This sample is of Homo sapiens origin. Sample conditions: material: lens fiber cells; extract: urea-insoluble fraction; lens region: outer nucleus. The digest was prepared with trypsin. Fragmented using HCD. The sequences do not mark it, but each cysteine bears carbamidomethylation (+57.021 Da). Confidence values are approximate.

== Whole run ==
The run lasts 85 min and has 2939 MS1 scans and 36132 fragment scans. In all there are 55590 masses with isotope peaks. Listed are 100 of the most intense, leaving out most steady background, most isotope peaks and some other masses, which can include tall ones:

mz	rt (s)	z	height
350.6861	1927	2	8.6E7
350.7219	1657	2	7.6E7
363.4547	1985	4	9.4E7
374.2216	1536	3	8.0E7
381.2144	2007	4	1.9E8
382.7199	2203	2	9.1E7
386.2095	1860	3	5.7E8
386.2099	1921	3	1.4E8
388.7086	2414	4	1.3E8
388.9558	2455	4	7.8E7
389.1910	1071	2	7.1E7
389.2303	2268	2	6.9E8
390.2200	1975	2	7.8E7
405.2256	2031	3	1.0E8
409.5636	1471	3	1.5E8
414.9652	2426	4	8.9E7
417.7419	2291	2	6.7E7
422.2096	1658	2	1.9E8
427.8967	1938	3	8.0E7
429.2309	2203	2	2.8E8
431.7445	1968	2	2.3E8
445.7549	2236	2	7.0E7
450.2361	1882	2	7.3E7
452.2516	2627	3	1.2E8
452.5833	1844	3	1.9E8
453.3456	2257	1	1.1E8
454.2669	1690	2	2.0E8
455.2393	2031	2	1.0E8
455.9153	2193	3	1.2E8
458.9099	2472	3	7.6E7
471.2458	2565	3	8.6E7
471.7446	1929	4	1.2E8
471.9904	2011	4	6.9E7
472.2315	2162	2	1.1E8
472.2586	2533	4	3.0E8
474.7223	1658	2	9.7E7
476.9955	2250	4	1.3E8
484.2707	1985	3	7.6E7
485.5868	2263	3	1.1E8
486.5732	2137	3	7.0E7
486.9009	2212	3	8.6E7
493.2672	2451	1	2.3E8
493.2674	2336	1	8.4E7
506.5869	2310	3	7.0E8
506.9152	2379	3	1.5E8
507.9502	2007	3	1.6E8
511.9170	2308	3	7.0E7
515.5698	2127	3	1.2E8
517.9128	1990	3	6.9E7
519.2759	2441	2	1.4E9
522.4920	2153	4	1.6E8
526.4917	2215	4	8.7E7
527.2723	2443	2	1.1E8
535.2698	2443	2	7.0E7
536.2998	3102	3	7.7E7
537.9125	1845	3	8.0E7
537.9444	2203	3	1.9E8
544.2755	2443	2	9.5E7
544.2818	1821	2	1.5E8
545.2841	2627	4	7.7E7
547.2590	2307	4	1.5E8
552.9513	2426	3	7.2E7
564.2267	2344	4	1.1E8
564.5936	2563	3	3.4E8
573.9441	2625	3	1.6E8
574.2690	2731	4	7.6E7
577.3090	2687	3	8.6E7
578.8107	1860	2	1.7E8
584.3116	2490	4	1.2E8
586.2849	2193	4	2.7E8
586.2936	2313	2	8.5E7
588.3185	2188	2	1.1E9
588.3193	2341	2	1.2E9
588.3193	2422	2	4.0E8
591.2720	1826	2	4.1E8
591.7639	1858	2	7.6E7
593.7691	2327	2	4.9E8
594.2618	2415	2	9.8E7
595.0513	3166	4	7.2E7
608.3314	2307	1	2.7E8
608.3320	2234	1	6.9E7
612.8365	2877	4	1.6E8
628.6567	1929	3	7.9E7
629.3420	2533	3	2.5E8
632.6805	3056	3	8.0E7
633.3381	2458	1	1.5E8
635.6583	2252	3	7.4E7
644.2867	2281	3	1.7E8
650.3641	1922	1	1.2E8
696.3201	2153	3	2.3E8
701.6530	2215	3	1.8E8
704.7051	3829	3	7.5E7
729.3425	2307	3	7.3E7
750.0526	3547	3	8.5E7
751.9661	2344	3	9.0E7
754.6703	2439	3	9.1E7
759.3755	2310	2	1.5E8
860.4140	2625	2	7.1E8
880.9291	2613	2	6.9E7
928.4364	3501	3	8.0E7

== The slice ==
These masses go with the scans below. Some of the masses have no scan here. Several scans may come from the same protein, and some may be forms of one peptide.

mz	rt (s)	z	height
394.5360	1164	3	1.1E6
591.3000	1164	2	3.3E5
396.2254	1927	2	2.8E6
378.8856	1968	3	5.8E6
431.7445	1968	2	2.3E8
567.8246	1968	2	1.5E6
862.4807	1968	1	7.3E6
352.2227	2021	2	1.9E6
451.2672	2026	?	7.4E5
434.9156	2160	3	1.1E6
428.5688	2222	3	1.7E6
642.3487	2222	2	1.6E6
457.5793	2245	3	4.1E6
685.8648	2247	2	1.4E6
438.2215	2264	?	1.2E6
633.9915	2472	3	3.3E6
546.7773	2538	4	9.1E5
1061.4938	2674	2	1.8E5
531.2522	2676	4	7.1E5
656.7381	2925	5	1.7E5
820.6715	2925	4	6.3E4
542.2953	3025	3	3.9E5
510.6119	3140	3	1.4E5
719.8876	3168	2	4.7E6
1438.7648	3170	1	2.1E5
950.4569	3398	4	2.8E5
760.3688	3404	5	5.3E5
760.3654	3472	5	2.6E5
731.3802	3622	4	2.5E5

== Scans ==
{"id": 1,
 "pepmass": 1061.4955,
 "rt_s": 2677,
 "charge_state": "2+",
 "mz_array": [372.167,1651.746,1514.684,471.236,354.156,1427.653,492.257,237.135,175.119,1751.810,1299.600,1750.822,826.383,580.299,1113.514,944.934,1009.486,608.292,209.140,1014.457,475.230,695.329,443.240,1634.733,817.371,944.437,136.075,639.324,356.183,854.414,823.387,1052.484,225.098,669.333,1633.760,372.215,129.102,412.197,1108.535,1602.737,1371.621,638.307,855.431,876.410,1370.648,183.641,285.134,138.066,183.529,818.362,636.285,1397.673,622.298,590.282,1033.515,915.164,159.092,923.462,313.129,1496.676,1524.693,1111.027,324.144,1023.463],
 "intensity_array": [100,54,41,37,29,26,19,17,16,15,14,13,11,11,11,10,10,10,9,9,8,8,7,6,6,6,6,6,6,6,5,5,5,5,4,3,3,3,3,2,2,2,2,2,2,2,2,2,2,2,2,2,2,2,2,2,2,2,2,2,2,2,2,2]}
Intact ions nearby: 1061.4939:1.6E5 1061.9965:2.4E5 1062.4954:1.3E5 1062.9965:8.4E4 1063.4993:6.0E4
Top hit: SFHVHSGAWVCSQFPGYR (99%)
From: Beta-crystallin A4 (CRYBA4, P53673)
Interpreted peaks:
175.12 → y1
492.26 → y4
639.32 → y5
854.41 → y7
1014.46 → y8
1113.51 → y9
1299.60 → y10
1370.65 → y11
1427.65 → y12
1514.68 → y13
1651.75 → y14
826.38 → y14²⁺
1750.82 → y15
944.44 → y16²⁺
372.17 → b3
471.24 → b4
608.29 → b5
695.33 → b6
823.39 → b8
1108.54 → b10
475.23 → y4-NH3
622.30 → y5-NH3
1496.68 → y13-H2O
1633.76 → y14-H2O
1634.73 → y14-NH3
817.37 → y14-H2O²⁺
354.16 → b3-H2O
590.28 → b5-H2O
443.24 → a4
580.30 → a5
1052.48 → precursor-H2O²⁺
209.14 → internal HV-CO
225.10 → internal HS
237.14 → internal HV
285.13 → internal FH
136.08 → immonium Y
159.09 → immonium W
944.93 → y16²⁺ isotope

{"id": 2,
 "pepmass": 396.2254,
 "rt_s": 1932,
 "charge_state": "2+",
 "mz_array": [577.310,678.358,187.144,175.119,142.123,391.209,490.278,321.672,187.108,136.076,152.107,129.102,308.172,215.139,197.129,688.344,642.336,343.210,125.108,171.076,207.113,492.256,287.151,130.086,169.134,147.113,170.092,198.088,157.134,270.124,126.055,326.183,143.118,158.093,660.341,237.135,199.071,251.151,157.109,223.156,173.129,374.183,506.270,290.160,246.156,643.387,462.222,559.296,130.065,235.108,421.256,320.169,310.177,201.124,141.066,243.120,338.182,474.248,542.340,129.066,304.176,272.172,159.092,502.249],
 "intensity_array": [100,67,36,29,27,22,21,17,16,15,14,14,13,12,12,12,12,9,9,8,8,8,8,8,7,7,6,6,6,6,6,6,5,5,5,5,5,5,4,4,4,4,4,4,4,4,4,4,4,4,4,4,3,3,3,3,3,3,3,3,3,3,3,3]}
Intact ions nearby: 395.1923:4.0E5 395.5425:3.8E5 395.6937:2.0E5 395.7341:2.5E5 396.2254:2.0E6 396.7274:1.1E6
Top hit: LTSFRPA (99%)
From: Beta-crystallin A4 (CRYBA4, P53673) (or a close relative)
Interpreted peaks:
187.11 → y2
343.21 → y3
490.28 → y4
577.31 → y5
678.36 → y6
215.14 → b2
326.18 → y3-NH3
559.30 → y5-H2O
660.34 → y6-H2O
197.13 → b2-H2O
187.14 → a2
207.11 → internal SF-CO
235.11 → internal SF
304.18 → internal FR
391.21 → internal SFR
492.26 → internal TSFR

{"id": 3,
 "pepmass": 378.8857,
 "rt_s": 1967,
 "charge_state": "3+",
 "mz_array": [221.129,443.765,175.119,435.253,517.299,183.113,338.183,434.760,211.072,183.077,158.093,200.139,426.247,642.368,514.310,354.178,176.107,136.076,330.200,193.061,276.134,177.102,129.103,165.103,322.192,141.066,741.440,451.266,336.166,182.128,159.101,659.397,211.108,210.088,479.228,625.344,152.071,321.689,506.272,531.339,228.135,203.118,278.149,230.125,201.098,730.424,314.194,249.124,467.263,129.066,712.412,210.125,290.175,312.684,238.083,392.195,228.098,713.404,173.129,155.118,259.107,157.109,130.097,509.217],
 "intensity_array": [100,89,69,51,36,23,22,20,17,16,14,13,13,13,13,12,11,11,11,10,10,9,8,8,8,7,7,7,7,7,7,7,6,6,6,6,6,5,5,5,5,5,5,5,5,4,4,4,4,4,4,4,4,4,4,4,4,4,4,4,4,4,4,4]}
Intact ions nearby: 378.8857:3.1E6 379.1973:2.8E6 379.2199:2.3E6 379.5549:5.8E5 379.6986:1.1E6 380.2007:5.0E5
Top hit: TFQVQSIRR (99%)
From: Beta-crystallin A4 (CRYBA4, P53673)
Interpreted peaks:
175.12 → y1
531.34 → y4
659.40 → y5
330.20 → y5²⁺
443.77 → y7²⁺
517.30 → y8²⁺
249.12 → b2
157.11 → y1-H2O
158.09 → y1-NH3
314.19 → y2-NH3
514.31 → y4-NH3
642.37 → y5-NH3
321.69 → y5-NH3²⁺
741.44 → y6-NH3
434.76 → y7-H2O²⁺
435.25 → y7-NH3²⁺
221.13 → a2
200.14 → internal QV-CO
228.14 → internal QV
276.13 → internal FQ

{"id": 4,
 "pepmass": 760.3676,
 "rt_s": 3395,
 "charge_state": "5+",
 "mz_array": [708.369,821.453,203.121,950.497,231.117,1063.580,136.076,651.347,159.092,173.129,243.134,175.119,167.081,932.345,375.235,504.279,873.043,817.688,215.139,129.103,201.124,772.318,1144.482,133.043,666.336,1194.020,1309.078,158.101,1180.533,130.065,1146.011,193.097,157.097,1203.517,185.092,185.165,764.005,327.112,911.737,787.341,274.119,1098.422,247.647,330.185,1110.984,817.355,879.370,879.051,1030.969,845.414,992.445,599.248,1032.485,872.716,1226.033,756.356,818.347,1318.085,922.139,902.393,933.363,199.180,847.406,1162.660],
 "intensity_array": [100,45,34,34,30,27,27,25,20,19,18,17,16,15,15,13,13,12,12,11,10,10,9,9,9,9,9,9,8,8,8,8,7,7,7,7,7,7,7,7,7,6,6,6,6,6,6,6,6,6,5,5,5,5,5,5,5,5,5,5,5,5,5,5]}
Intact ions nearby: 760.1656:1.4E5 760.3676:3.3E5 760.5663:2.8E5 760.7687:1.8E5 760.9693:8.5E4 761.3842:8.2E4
Top hit: MVVWDEDGFQGRRHEFTAECPSVLELGFETVR selected as M+1 (90%)
From: Beta-crystallin A4 (CRYBA4, P53673)
Interpreted peaks:
175.12 → y1
375.24 → y3
504.28 → y4
651.35 → y5
708.37 → y6
821.45 → y7
950.50 → y8
1063.58 → y9
231.12 → b2
330.19 → b3
1146.01 → b19²⁺
1226.03 → b20²⁺
817.69 → b20³⁺
1318.09 → b22²⁺
879.05 → b22³⁺
845.41 → y15-NH3²⁺
1309.08 → b22-H2O²⁺
203.12 → a2
157.10 → internal PS-CO
167.08 → internal PS-H2O
173.13 → internal TV-CO
185.09 → internal PS
201.12 → internal TV
215.14 → internal LE-CO
243.13 → internal LE
133.04 → immonium C(cam)
159.09 → immonium W

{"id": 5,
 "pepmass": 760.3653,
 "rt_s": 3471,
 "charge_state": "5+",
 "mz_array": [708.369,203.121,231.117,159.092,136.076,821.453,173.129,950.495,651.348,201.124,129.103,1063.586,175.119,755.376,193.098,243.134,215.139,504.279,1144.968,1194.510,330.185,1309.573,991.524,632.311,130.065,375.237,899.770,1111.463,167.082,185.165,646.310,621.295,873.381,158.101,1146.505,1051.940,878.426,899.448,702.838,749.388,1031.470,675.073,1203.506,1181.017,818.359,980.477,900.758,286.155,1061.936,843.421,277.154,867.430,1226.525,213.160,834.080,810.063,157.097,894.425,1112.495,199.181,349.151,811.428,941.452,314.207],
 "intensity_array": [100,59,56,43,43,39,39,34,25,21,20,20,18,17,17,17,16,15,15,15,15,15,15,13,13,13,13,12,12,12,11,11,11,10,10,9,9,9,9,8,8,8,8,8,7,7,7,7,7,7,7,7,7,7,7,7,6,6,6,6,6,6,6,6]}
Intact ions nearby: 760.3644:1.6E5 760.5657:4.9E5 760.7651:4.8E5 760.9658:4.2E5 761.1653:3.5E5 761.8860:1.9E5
Top hit: MVVWDEDGFQ[Deamidated]GRRHEFTAECPSVLELGFETVR (55%); MVVWDEDGFQGRRHEFTAECPSVLELGFETVR selected as M+1 (15%)
The extra dalton could be deamidation or an isotope peak.
From: Beta-crystallin A4 (CRYBA4, P53673), if the peptide is right
Interpreted peaks (first sequence):
175.12 → y1
375.24 → y3
504.28 → y4
651.35 → y5
708.37 → y6
821.45 → y7
950.50 → y8
1063.59 → y9
231.12 → b2
330.19 → b3
1146.51 → b19²⁺
1226.53 → b20²⁺
1309.57 → b22-H2O²⁺
203.12 → a2
173.13 → internal TV-CO
185.17 → internal VL-CO
201.12 → internal TV
213.16 → internal VL
215.14 → internal LE-CO
243.13 → internal LE
286.16 → internal VW
159.09 → immonium W

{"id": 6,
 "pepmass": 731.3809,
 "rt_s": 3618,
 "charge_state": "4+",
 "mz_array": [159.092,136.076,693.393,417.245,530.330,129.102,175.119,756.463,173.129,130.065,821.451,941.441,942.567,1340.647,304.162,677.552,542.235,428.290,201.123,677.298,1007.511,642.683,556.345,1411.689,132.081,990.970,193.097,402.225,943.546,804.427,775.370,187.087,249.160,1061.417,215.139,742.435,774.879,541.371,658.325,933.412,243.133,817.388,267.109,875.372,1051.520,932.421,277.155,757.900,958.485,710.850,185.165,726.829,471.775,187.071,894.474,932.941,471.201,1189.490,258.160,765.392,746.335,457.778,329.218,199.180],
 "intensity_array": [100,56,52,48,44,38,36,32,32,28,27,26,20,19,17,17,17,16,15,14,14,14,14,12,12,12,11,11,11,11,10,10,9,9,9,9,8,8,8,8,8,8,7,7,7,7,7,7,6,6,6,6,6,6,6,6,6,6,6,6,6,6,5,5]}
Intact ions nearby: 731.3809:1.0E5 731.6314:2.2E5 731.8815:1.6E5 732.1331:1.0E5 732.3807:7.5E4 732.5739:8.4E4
Top hit: SLKVLSGAWVGFEHAGFQ[Deamidated]GQ[Deamidated]QYILER (90%)
From: Beta-crystallin A4 (CRYBA4, P53673)
Interpreted peaks:
175.12 → y1
304.16 → y2
417.25 → y3
530.33 → y4
693.39 → y5
821.45 → y6
1007.51 → y8
1340.65 → y11
1411.69 → y12
774.88 → y13²⁺
941.44 → y16²⁺
990.97 → y17²⁺
201.12 → b2
329.22 → b3
428.29 → b4
541.37 → b5
756.46 → b8
471.78 → b9²⁺
958.49 → b18²⁺
1051.52 → b20²⁺
804.43 → y6-NH3
402.23 → y6-H2O²⁺
173.13 → a2
187.07 → internal Q[Deamidated]G
215.14 → internal LE-CO
243.13 → internal LE
249.16 → internal YI-CO
267.11 → internal EH
277.16 → internal YI
471.20 → internal GFEH
136.08 → immonium Y
159.09 → immonium W

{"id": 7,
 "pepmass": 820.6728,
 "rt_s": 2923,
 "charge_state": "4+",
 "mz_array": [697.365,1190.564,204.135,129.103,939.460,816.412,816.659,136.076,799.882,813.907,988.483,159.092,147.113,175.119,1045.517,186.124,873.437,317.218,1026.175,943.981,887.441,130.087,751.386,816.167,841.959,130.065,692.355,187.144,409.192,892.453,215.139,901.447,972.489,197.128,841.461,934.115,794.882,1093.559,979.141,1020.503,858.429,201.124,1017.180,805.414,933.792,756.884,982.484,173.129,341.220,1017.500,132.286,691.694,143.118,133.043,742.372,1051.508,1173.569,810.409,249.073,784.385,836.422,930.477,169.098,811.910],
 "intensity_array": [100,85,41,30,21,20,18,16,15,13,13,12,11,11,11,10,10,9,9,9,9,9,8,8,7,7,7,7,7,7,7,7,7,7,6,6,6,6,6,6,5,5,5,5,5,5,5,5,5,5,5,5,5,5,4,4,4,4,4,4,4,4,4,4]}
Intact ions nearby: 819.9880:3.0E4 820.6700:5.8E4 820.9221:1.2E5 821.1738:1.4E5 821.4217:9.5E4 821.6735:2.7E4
Top hit: LTSFRPAACAN[Deamidated]HRDSRLTIFEQENFLGK (75%); LTSFRPAACANHRDSRLTIFEQENFLGK selected as M+1 (10%)
The extra dalton could be deamidation or an isotope peak.
From: Beta-crystallin A4 (CRYBA4, P53673)
Interpreted peaks (first sequence):
147.11 → y1
204.14 → y2
317.22 → y3
841.46 → y14²⁺
697.37 → y17³⁺
836.42 → y21³⁺
892.45 → y23³⁺
215.14 → b2
1190.56 → b11
742.37 → b13²⁺
799.88 → b14²⁺
858.43 → b22³⁺
901.45 → b23³⁺
939.46 → b24³⁺
988.48 → b25³⁺
1026.18 → b26³⁺
129.10 → y1-H2O
130.09 → y1-NH3
186.12 → y2-H2O
197.13 → b2-H2O
187.14 → a2
816.17 → precursor-H2O⁴⁺
816.41 → precursor-NH3⁴⁺
169.10 → internal PA
133.04 → immonium C(cam)
816.66 → precursor-NH3⁴⁺ isotope
841.96 → y14²⁺ isotope

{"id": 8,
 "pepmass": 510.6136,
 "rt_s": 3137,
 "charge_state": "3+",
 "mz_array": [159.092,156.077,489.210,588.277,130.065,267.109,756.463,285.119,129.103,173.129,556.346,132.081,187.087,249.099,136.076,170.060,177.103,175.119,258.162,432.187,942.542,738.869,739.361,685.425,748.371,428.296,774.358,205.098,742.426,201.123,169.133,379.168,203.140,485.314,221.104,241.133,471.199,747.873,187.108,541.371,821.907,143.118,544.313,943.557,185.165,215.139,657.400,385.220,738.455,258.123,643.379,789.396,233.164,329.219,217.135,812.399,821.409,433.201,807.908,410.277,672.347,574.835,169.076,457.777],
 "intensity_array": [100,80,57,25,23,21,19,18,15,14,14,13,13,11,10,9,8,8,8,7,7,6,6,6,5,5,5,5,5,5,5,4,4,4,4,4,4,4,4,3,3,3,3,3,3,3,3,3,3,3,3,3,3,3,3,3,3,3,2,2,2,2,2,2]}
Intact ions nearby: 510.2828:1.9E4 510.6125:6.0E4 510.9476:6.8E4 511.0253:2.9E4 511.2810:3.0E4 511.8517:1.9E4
Compared with scan 6, the neutral mass is about 1392.68 Da lighter. Shared peaks include scan 6's b2, b3, b5 and b8.
Top hit: SLKVLSGAWVGFEH (99%)
From: Beta-crystallin A4 (CRYBA4, P53673)
Interpreted peaks:
156.08 → y1
285.12 → y2
432.19 → y3
489.21 → y4
588.28 → y5
774.36 → y6
201.12 → b2
329.22 → b3
541.37 → b5
685.43 → b7
756.46 → b8
942.54 → b9
267.11 → y2-H2O
471.20 → y4-H2O
410.28 → b4-H2O
738.46 → b8-H2O
173.13 → a2
177.10 → internal GF-CO
205.10 → internal GF
258.12 → internal AW
159.09 → immonium W

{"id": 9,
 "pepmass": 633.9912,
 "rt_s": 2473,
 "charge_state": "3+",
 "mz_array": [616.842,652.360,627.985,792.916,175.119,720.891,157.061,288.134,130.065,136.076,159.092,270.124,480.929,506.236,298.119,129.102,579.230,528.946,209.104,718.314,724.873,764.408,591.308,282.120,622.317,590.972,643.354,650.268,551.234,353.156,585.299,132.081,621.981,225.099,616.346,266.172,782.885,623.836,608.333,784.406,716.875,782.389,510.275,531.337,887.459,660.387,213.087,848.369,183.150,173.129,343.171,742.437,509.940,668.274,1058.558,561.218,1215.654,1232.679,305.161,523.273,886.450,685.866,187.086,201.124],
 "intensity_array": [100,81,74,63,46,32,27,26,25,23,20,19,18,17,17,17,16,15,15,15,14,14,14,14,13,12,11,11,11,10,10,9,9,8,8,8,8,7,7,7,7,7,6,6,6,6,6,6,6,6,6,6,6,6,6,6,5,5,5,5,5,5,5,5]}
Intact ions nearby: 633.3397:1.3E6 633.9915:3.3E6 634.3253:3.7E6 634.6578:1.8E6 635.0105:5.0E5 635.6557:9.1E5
Top hit: EWGSHAPTFQVQ[Deamidated]SIRR (95%)
From: Beta-crystallin A4 (CRYBA4, P53673)
Interpreted peaks:
175.12 → y1
531.34 → y4
266.17 → y4²⁺
1232.68 → y10
616.84 → y10²⁺
652.36 → y11²⁺
720.89 → y12²⁺
764.41 → y13²⁺
509.94 → y13³⁺
792.92 → y14²⁺
528.95 → y14³⁺
590.97 → y15³⁺
668.27 → b6
643.35 → y5-NH3
1215.65 → y10-NH3
608.33 → y10-NH3²⁺
784.41 → y14-NH3²⁺
298.12 → b2-H2O
579.23 → b5-H2O
650.27 → b6-H2O
848.37 → b8-H2O
288.13 → a2
627.99 → precursor-H2O³⁺
173.13 → internal SI-CO
201.12 → internal SI
209.10 → internal HA
225.10 → internal SH
282.12 → internal GSH
353.16 → internal GSHA
159.09 → immonium W
510.28 → y13³⁺ isotope
591.31 → y15³⁺ isotope

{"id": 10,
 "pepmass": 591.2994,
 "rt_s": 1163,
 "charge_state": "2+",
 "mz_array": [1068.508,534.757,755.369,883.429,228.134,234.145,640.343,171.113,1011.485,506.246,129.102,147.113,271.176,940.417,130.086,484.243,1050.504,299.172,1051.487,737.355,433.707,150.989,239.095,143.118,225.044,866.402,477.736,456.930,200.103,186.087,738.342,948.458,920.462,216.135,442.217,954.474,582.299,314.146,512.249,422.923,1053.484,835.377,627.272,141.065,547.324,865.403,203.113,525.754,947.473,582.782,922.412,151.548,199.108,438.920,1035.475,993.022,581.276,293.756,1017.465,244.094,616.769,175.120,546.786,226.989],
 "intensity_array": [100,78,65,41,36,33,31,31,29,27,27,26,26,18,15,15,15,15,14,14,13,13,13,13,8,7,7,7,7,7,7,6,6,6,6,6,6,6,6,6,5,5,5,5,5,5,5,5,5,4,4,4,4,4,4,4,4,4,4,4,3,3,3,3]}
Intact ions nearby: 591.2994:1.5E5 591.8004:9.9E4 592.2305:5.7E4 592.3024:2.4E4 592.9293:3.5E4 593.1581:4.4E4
Top hit: IGGAQN[Deamidated]RSYSK (99%)
From: Macrophage migration inhibitory factor (MIF, P14174)
Interpreted peaks:
147.11 → y1
234.15 → y2
484.24 → y4
640.34 → y5
755.37 → y6
883.43 → y7
442.22 → y7²⁺
954.47 → y8
477.74 → y8²⁺
1011.49 → y9
506.25 → y9²⁺
1068.51 → y10
534.76 → y10²⁺
171.11 → b2
228.13 → b3
299.17 → b4
948.46 → b9
129.10 → y1-H2O
130.09 → y1-NH3
216.14 → y2-H2O
737.36 → y6-H2O
738.34 → y6-NH3
866.40 → y7-NH3
433.71 → y7-NH3²⁺
1050.50 → y10-H2O
1051.49 → y10-NH3
525.75 → y10-H2O²⁺
143.12 → a2
271.18 → a4
920.46 → a9
582.30 → precursor-H2O²⁺
582.78 → precursor-NH3²⁺
186.09 → internal GGA
200.10 → internal AQ
244.09 → internal QN[Deamidated]
314.15 → internal GGAQ

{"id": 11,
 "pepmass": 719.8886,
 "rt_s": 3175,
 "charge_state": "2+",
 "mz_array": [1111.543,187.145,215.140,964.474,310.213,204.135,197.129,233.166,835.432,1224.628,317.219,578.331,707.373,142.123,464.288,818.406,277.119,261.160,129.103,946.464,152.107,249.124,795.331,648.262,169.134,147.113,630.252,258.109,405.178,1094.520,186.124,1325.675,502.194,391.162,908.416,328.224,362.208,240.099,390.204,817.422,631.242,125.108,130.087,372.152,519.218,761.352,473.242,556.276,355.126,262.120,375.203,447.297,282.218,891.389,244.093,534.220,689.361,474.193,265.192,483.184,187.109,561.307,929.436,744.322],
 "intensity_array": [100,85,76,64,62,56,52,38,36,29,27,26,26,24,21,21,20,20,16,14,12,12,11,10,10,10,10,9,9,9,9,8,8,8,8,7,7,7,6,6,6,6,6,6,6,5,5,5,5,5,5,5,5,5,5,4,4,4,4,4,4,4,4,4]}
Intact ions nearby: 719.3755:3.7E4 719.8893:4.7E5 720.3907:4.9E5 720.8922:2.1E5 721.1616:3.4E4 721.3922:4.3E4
Top hit: LTIFEQENFLGK (99%)
From: Beta-crystallin A4 (CRYBA4, P53673)
Interpreted peaks:
147.11 → y1
204.14 → y2
317.22 → y3
464.29 → y4
578.33 → y5
707.37 → y6
835.43 → y7
964.47 → y8
1111.54 → y9
556.28 → y9²⁺
1224.63 → y10
1325.68 → y11
215.14 → b2
328.22 → b3
129.10 → y1-H2O
130.09 → y1-NH3
186.12 → y2-H2O
187.11 → y2-NH3
561.31 → y5-NH3
689.36 → y6-H2O
817.42 → y7-H2O
818.41 → y7-NH3
946.46 → y8-H2O
1094.52 → y9-NH3
197.13 → b2-H2O
310.21 → b3-H2O
187.15 → a2
233.17 → internal IF-CO
240.10 → internal EQ-H2O
244.09 → internal EN
249.12 → internal FE-CO
258.11 → internal EQ
261.16 → internal IF
262.12 → internal NF
277.12 → internal FE
362.21 → internal TIF
372.15 → internal QEN
375.20 → internal NFL
390.20 → internal IFE
391.16 → internal ENF
405.18 → internal FEQ
519.22 → internal QENF
534.22 → internal FEQE

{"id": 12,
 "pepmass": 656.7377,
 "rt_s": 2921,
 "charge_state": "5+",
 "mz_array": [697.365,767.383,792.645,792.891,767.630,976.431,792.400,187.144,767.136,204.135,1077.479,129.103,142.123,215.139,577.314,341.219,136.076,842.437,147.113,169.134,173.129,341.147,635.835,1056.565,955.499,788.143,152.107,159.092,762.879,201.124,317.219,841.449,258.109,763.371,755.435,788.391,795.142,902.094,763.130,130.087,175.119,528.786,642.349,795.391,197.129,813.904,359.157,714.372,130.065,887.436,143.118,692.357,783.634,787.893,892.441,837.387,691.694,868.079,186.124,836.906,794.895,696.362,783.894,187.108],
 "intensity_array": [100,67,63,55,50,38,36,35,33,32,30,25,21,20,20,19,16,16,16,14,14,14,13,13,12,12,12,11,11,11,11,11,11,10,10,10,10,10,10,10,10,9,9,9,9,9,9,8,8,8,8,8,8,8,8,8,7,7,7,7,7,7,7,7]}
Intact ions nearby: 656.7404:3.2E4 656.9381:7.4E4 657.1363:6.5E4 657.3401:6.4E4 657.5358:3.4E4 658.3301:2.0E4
Top hit: LTSFRPAACANHRDSRLTIFEQENFLGK selected as M+1 (40%); LTSFRPAACAN[Deamidated]HRDSRLTIFEQENFLGK (15%)
The extra dalton could be deamidation or an isotope peak.
From: Beta-crystallin A4 (CRYBA4, P53673), if the peptide is right
Interpreted peaks (first sequence):
147.11 → y1
204.14 → y2
317.22 → y3
841.45 → y14²⁺
697.37 → y17³⁺
215.14 → b2
129.10 → y1-H2O
130.09 → y1-NH3
186.12 → y2-H2O
187.11 → y2-NH3
197.13 → b2-H2O
187.14 → a2

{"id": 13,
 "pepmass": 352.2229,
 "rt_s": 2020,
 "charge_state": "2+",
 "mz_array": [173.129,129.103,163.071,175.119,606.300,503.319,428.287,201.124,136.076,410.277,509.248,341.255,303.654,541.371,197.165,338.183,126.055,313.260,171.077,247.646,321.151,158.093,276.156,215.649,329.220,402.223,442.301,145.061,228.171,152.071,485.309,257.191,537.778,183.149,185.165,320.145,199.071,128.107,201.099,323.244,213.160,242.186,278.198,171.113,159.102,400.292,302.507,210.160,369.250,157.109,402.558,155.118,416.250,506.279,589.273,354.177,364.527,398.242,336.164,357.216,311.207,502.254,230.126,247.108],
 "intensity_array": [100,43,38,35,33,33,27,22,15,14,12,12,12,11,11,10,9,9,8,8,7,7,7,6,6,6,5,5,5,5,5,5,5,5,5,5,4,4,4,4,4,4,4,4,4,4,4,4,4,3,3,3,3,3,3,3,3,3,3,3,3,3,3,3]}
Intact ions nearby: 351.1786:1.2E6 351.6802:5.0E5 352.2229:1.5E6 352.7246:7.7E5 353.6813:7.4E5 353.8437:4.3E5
Against scan 8, the neutral mass is about 826.39 Da lighter. Recurring here: scan 8's b2, b3 and b5.
Top hit: SLKVLSG (75%)
From: Beta-crystallin A4 (CRYBA4, P53673), if the peptide is right
Interpreted peaks:
163.07 → y2
276.16 → y3
503.32 → y5
201.12 → b2
329.22 → b3
428.29 → b4
541.37 → b5
145.06 → y2-H2O
357.22 → y4-H2O
485.31 → y5-H2O
311.21 → b3-H2O
410.28 → b4-H2O
173.13 → a2
400.29 → a4
185.17 → internal VL-CO
213.16 → internal VL
228.17 → internal KV
242.19 → internal LK
341.26 → internal LKV

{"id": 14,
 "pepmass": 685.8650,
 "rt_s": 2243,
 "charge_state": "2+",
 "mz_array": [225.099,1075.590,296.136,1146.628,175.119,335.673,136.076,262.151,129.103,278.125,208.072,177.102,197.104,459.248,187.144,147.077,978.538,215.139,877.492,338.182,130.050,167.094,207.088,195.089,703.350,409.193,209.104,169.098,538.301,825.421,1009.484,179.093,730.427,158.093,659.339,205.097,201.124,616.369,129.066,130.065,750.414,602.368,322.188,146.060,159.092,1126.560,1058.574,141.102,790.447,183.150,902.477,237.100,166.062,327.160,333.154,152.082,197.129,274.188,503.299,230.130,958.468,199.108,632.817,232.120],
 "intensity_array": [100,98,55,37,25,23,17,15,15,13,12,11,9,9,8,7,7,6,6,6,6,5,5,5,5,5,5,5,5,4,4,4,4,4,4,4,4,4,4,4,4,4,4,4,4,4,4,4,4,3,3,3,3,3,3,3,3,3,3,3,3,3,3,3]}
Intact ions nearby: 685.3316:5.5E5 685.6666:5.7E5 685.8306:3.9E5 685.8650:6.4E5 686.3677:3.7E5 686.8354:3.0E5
Top hit: SHAPTFQVQSIR (99%)
From: Beta-crystallin A4 (CRYBA4, P53673)
Interpreted peaks:
175.12 → y1
503.30 → y4
602.37 → y5
730.43 → y6
877.49 → y7
978.54 → y8
1075.59 → y9
538.30 → y9²⁺
1146.63 → y10
225.10 → b2
296.14 → b3
158.09 → y1-NH3
1058.57 → y9-NH3
207.09 → b2-H2O
278.13 → b3-H2O
197.10 → a2
141.10 → internal AP-CO
169.10 → internal AP
199.11 → internal PT
201.12 → internal SI
209.10 → internal HA

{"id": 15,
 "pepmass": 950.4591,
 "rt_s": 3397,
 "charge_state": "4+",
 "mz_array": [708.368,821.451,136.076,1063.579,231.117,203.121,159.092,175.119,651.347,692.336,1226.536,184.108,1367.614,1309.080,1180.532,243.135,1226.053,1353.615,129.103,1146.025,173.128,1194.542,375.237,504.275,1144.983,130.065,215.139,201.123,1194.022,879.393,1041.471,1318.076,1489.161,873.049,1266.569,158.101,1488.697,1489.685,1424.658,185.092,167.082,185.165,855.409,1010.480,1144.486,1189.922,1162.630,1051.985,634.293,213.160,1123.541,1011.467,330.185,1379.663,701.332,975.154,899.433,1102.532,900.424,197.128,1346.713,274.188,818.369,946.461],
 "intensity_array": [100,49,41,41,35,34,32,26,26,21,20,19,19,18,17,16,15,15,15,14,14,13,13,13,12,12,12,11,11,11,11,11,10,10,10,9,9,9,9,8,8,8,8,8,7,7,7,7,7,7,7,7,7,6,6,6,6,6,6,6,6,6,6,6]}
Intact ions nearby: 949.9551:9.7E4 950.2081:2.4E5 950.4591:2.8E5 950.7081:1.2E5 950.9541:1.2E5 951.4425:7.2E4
Top hit: MVVWDEDGFQGRRHEFTAECPSVLELGFETVR selected as M+2 (90%)
From: Beta-crystallin A4 (CRYBA4, P53673)
Interpreted peaks:
175.12 → y1
274.19 → y2
375.24 → y3
504.28 → y4
651.35 → y5
708.37 → y6
821.45 → y7
1063.58 → y9
231.12 → b2
330.19 → b3
1146.03 → b19²⁺
1318.08 → b22²⁺
1367.61 → b23²⁺
1102.53 → y19-NH3²⁺
1309.08 → b22-H2O²⁺
203.12 → a2
167.08 → internal PS-H2O
173.13 → internal TV-CO
185.09 → internal PS
185.17 → internal VL-CO
201.12 → internal TV
213.16 → internal VL
215.14 → internal LE-CO
243.14 → internal LE
159.09 → immonium W

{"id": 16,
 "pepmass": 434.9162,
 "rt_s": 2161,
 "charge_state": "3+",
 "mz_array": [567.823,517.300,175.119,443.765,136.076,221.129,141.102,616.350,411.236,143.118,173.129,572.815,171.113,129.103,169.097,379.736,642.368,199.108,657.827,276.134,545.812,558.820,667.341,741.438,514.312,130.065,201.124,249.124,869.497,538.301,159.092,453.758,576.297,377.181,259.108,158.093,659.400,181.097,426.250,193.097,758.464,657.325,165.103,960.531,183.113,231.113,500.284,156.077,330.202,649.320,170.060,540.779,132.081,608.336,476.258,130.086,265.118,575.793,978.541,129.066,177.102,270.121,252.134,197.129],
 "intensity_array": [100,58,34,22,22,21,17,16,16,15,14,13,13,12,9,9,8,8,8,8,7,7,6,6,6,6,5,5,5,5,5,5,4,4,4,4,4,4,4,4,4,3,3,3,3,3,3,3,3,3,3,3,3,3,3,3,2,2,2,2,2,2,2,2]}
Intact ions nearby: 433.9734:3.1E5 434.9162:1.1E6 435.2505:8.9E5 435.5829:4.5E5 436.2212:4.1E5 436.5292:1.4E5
Relative to scan 3, the neutral mass is about 168.09 Da heavier. The peaks in common include scan 3's y1, y5, y5²⁺, y7²⁺ and y8²⁺.
Top hit: APTFQVQSIRR (99%)
From: Beta-crystallin A4 (CRYBA4, P53673)
Interpreted peaks:
175.12 → y1
659.40 → y5
330.20 → y5²⁺
758.46 → y6
379.74 → y6²⁺
443.77 → y7²⁺
517.30 → y8²⁺
567.82 → y9²⁺
616.35 → y10²⁺
411.24 → y10³⁺
169.10 → b2
158.09 → y1-NH3
514.31 → y4-NH3
642.37 → y5-NH3
741.44 → y6-NH3
869.50 → y7-NH3
558.82 → y9-H2O²⁺
252.13 → b3-H2O
141.10 → a2
171.11 → internal PT-CO
173.13 → internal SI-CO
181.10 → internal PT-H2O
183.11 → internal SI-H2O
199.11 → internal PT
201.12 → internal SI
221.13 → internal TF-CO
231.11 → internal TF-H2O
249.12 → internal TF
276.13 → internal FQ
377.18 → internal TFQ

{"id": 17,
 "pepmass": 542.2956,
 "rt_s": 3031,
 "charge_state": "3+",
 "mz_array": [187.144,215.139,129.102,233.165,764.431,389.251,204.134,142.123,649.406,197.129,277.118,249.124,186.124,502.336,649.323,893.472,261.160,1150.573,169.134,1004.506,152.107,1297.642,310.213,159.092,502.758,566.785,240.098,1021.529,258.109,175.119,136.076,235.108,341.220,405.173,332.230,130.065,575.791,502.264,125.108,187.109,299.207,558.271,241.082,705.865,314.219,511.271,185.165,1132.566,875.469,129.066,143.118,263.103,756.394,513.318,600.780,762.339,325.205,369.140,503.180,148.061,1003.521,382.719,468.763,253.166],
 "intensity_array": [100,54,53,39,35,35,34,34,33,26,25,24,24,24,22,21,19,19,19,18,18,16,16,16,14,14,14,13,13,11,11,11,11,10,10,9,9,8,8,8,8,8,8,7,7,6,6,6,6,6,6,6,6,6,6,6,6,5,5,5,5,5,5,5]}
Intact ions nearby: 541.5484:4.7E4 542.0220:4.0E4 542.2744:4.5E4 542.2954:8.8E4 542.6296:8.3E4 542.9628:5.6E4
Top hit: not identified

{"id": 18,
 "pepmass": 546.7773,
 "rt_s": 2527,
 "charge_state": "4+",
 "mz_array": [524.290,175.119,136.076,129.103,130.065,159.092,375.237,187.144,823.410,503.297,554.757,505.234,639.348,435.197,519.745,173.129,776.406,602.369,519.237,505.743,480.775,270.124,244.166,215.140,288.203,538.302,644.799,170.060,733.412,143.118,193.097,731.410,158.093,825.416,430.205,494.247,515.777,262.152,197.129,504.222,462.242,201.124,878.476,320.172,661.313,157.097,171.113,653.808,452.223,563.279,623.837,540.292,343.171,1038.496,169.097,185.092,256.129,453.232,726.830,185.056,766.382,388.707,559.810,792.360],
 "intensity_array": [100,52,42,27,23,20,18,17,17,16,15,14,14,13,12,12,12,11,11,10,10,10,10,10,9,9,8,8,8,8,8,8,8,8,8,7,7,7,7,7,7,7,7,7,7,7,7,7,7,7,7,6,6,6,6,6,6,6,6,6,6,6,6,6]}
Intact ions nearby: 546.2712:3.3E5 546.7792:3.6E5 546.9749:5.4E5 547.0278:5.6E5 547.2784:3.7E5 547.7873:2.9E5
Relative to scan 14, the neutral mass is about 813.36 Da heavier. The peaks in common include scan 14's y1, y4 and y5.
Top hit: HFREWGSHAPTFQ[Deamidated]VQSIR (90%); HFREWGSHAPTFQVQSIR selected as M+1 (5%)
The extra dalton could be deamidation or an isotope peak.
From: Beta-crystallin A4 (CRYBA4, P53673)
Interpreted peaks (first sequence):
175.12 → y1
288.20 → y2
375.24 → y3
503.30 → y4
602.37 → y5
731.41 → y6
878.48 → y7
519.24 → b8²⁺
554.76 → b9²⁺
653.81 → b11²⁺
158.09 → y1-NH3
644.80 → b11-H2O²⁺
159.09 → immonium W

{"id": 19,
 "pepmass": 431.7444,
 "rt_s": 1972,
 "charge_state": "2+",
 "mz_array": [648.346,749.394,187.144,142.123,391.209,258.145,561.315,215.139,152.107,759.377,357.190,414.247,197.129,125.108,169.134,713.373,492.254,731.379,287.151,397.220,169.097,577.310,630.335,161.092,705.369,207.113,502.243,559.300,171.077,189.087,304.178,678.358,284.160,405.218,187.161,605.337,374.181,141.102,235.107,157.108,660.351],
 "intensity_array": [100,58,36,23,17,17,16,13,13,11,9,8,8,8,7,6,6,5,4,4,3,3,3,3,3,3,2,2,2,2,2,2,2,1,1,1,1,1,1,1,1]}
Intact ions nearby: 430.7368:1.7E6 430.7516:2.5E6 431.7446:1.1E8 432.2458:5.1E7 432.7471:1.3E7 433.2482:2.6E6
Compared with scan 2, this peptide measures about 71.04 Da heavier. Shared peaks include that scan's b2. Shifted by that mass: scan 2's y2 to 258.15 (y3 here), y3 to 414.25 (y4 here), y4 to 561.32 (y5 here), y5 to 648.35 (y6 here), y6 to 749.39 (y7 here).
Top hit: LTSFRPAA (99%)
From: Beta-crystallin A4 (CRYBA4, P53673)
Interpreted peaks:
161.09 → y2
258.15 → y3
414.25 → y4
561.32 → y5
648.35 → y6
749.39 → y7
215.14 → b2
605.34 → b5
397.22 → y4-NH3
630.34 → y6-H2O
731.38 → y7-H2O
197.13 → b2-H2O
284.16 → b3-H2O
187.14 → a2
141.10 → internal PA-CO
169.10 → internal PA
171.08 → internal TS-H2O
189.09 → internal TS
207.11 → internal SF-CO
235.11 → internal SF
304.18 → internal FR
391.21 → internal SFR
492.25 → internal TSFR

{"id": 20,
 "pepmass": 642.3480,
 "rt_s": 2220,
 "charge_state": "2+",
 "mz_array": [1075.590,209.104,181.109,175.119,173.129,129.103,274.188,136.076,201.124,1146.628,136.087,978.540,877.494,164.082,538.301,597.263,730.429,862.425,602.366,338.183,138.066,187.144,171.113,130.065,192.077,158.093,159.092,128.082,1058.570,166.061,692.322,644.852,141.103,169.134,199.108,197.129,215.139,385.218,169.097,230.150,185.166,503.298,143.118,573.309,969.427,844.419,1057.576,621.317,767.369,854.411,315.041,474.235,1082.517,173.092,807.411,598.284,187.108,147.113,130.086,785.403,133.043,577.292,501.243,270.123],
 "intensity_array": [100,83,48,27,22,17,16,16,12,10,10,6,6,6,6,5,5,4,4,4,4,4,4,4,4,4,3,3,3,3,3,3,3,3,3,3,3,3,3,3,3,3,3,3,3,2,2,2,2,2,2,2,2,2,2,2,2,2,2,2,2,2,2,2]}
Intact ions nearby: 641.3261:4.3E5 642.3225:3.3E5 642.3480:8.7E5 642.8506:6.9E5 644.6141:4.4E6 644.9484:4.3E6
Compared with scan 14, the neutral mass is about 87.03 Da lighter. The peaks in common include that scan's y4, y5, y6, y7, y8, y9, y9²⁺ and y10. Shifted by that mass: scan 14's b3 to 209.10 (b2 here).
Top hit: HAPTFQVQSIR (99%)
From: Beta-crystallin A4 (CRYBA4, P53673)
Interpreted peaks:
175.12 → y1
503.30 → y4
602.37 → y5
730.43 → y6
877.49 → y7
978.54 → y8
1075.59 → y9
538.30 → y9²⁺
1146.63 → y10
209.10 → b2
158.09 → y1-NH3
1057.58 → y9-H2O
1058.57 → y9-NH3
181.11 → a2
141.10 → internal AP-CO
169.10 → internal AP
171.11 → internal PT-CO
173.13 → internal SI-CO
199.11 → internal PT
201.12 → internal SI
474.24 → internal PTFQ
573.31 → internal PTFQV

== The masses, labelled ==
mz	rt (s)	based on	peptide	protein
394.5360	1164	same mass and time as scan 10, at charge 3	IGGAQN[Deamidated]RSYSK	MIF
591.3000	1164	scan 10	IGGAQN[Deamidated]RSYSK	MIF
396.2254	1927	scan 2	LTSFRPA	CRYBA4 (or a close relative)
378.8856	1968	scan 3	TFQVQSIRR	CRYBA4
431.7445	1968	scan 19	LTSFRPAA	CRYBA4
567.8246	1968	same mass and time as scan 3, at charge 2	TFQVQSIRR	CRYBA4
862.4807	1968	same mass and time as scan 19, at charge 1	LTSFRPAA	CRYBA4
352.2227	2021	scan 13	SLKVLSG (uncertain)	CRYBA4, if the peptide is right
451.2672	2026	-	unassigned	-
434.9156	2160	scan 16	APTFQVQSIRR	CRYBA4
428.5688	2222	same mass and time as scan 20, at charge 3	HAPTFQVQSIR	CRYBA4
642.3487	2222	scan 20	HAPTFQVQSIR	CRYBA4
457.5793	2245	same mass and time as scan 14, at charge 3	SHAPTFQVQSIR	CRYBA4
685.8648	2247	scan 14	SHAPTFQVQSIR	CRYBA4
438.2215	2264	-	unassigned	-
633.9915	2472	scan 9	EWGSHAPTFQVQ[Deamidated]SIRR	CRYBA4
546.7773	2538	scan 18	HFREWGSHAPTFQ[Deamidated]VQSIR	CRYBA4
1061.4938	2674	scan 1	SFHVHSGAWVCSQFPGYR	CRYBA4
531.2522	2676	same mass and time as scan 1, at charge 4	SFHVHSGAWVCSQFPGYR	CRYBA4
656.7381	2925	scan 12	LTSFRPAACANHRDSRLTIFEQENFLGK selected as M+1 (only a guess)	CRYBA4, if the peptide is right
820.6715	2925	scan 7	LTSFRPAACAN[Deamidated]HRDSRLTIFEQENFLGK (uncertain)	CRYBA4
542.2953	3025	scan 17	unassigned	-
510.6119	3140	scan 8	SLKVLSGAWVGFEH	CRYBA4
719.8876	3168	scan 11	LTIFEQENFLGK	CRYBA4
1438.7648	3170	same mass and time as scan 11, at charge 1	LTIFEQENFLGK	CRYBA4
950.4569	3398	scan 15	MVVWDEDGFQGRRHEFTAECPSVLELGFETVR selected as M+2	CRYBA4
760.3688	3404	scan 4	MVVWDEDGFQGRRHEFTAECPSVLELGFETVR selected as M+1	CRYBA4
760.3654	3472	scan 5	MVVWDEDGFQ[Deamidated]GRRHEFTAECPSVLELGFETVR (uncertain)	CRYBA4, if the peptide is right
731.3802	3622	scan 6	SLKVLSGAWVGFEHAGFQ[Deamidated]GQ[Deamidated]QYILER	CRYBA4

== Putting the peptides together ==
- Scans 1, 2, 3, 4, 6, 7, 8, 9, 11, 14, 15, 16, 18, 19 and 20: 14 peptides of Beta-crystallin A4 (CRYBA4, P53673). These scans cover residues 14-71, 91-118, 141-158 and 175-193 of its 196 residues. 1 of the peptides could also come from a close relative. Scans 5, 12 and 13 may belong here too.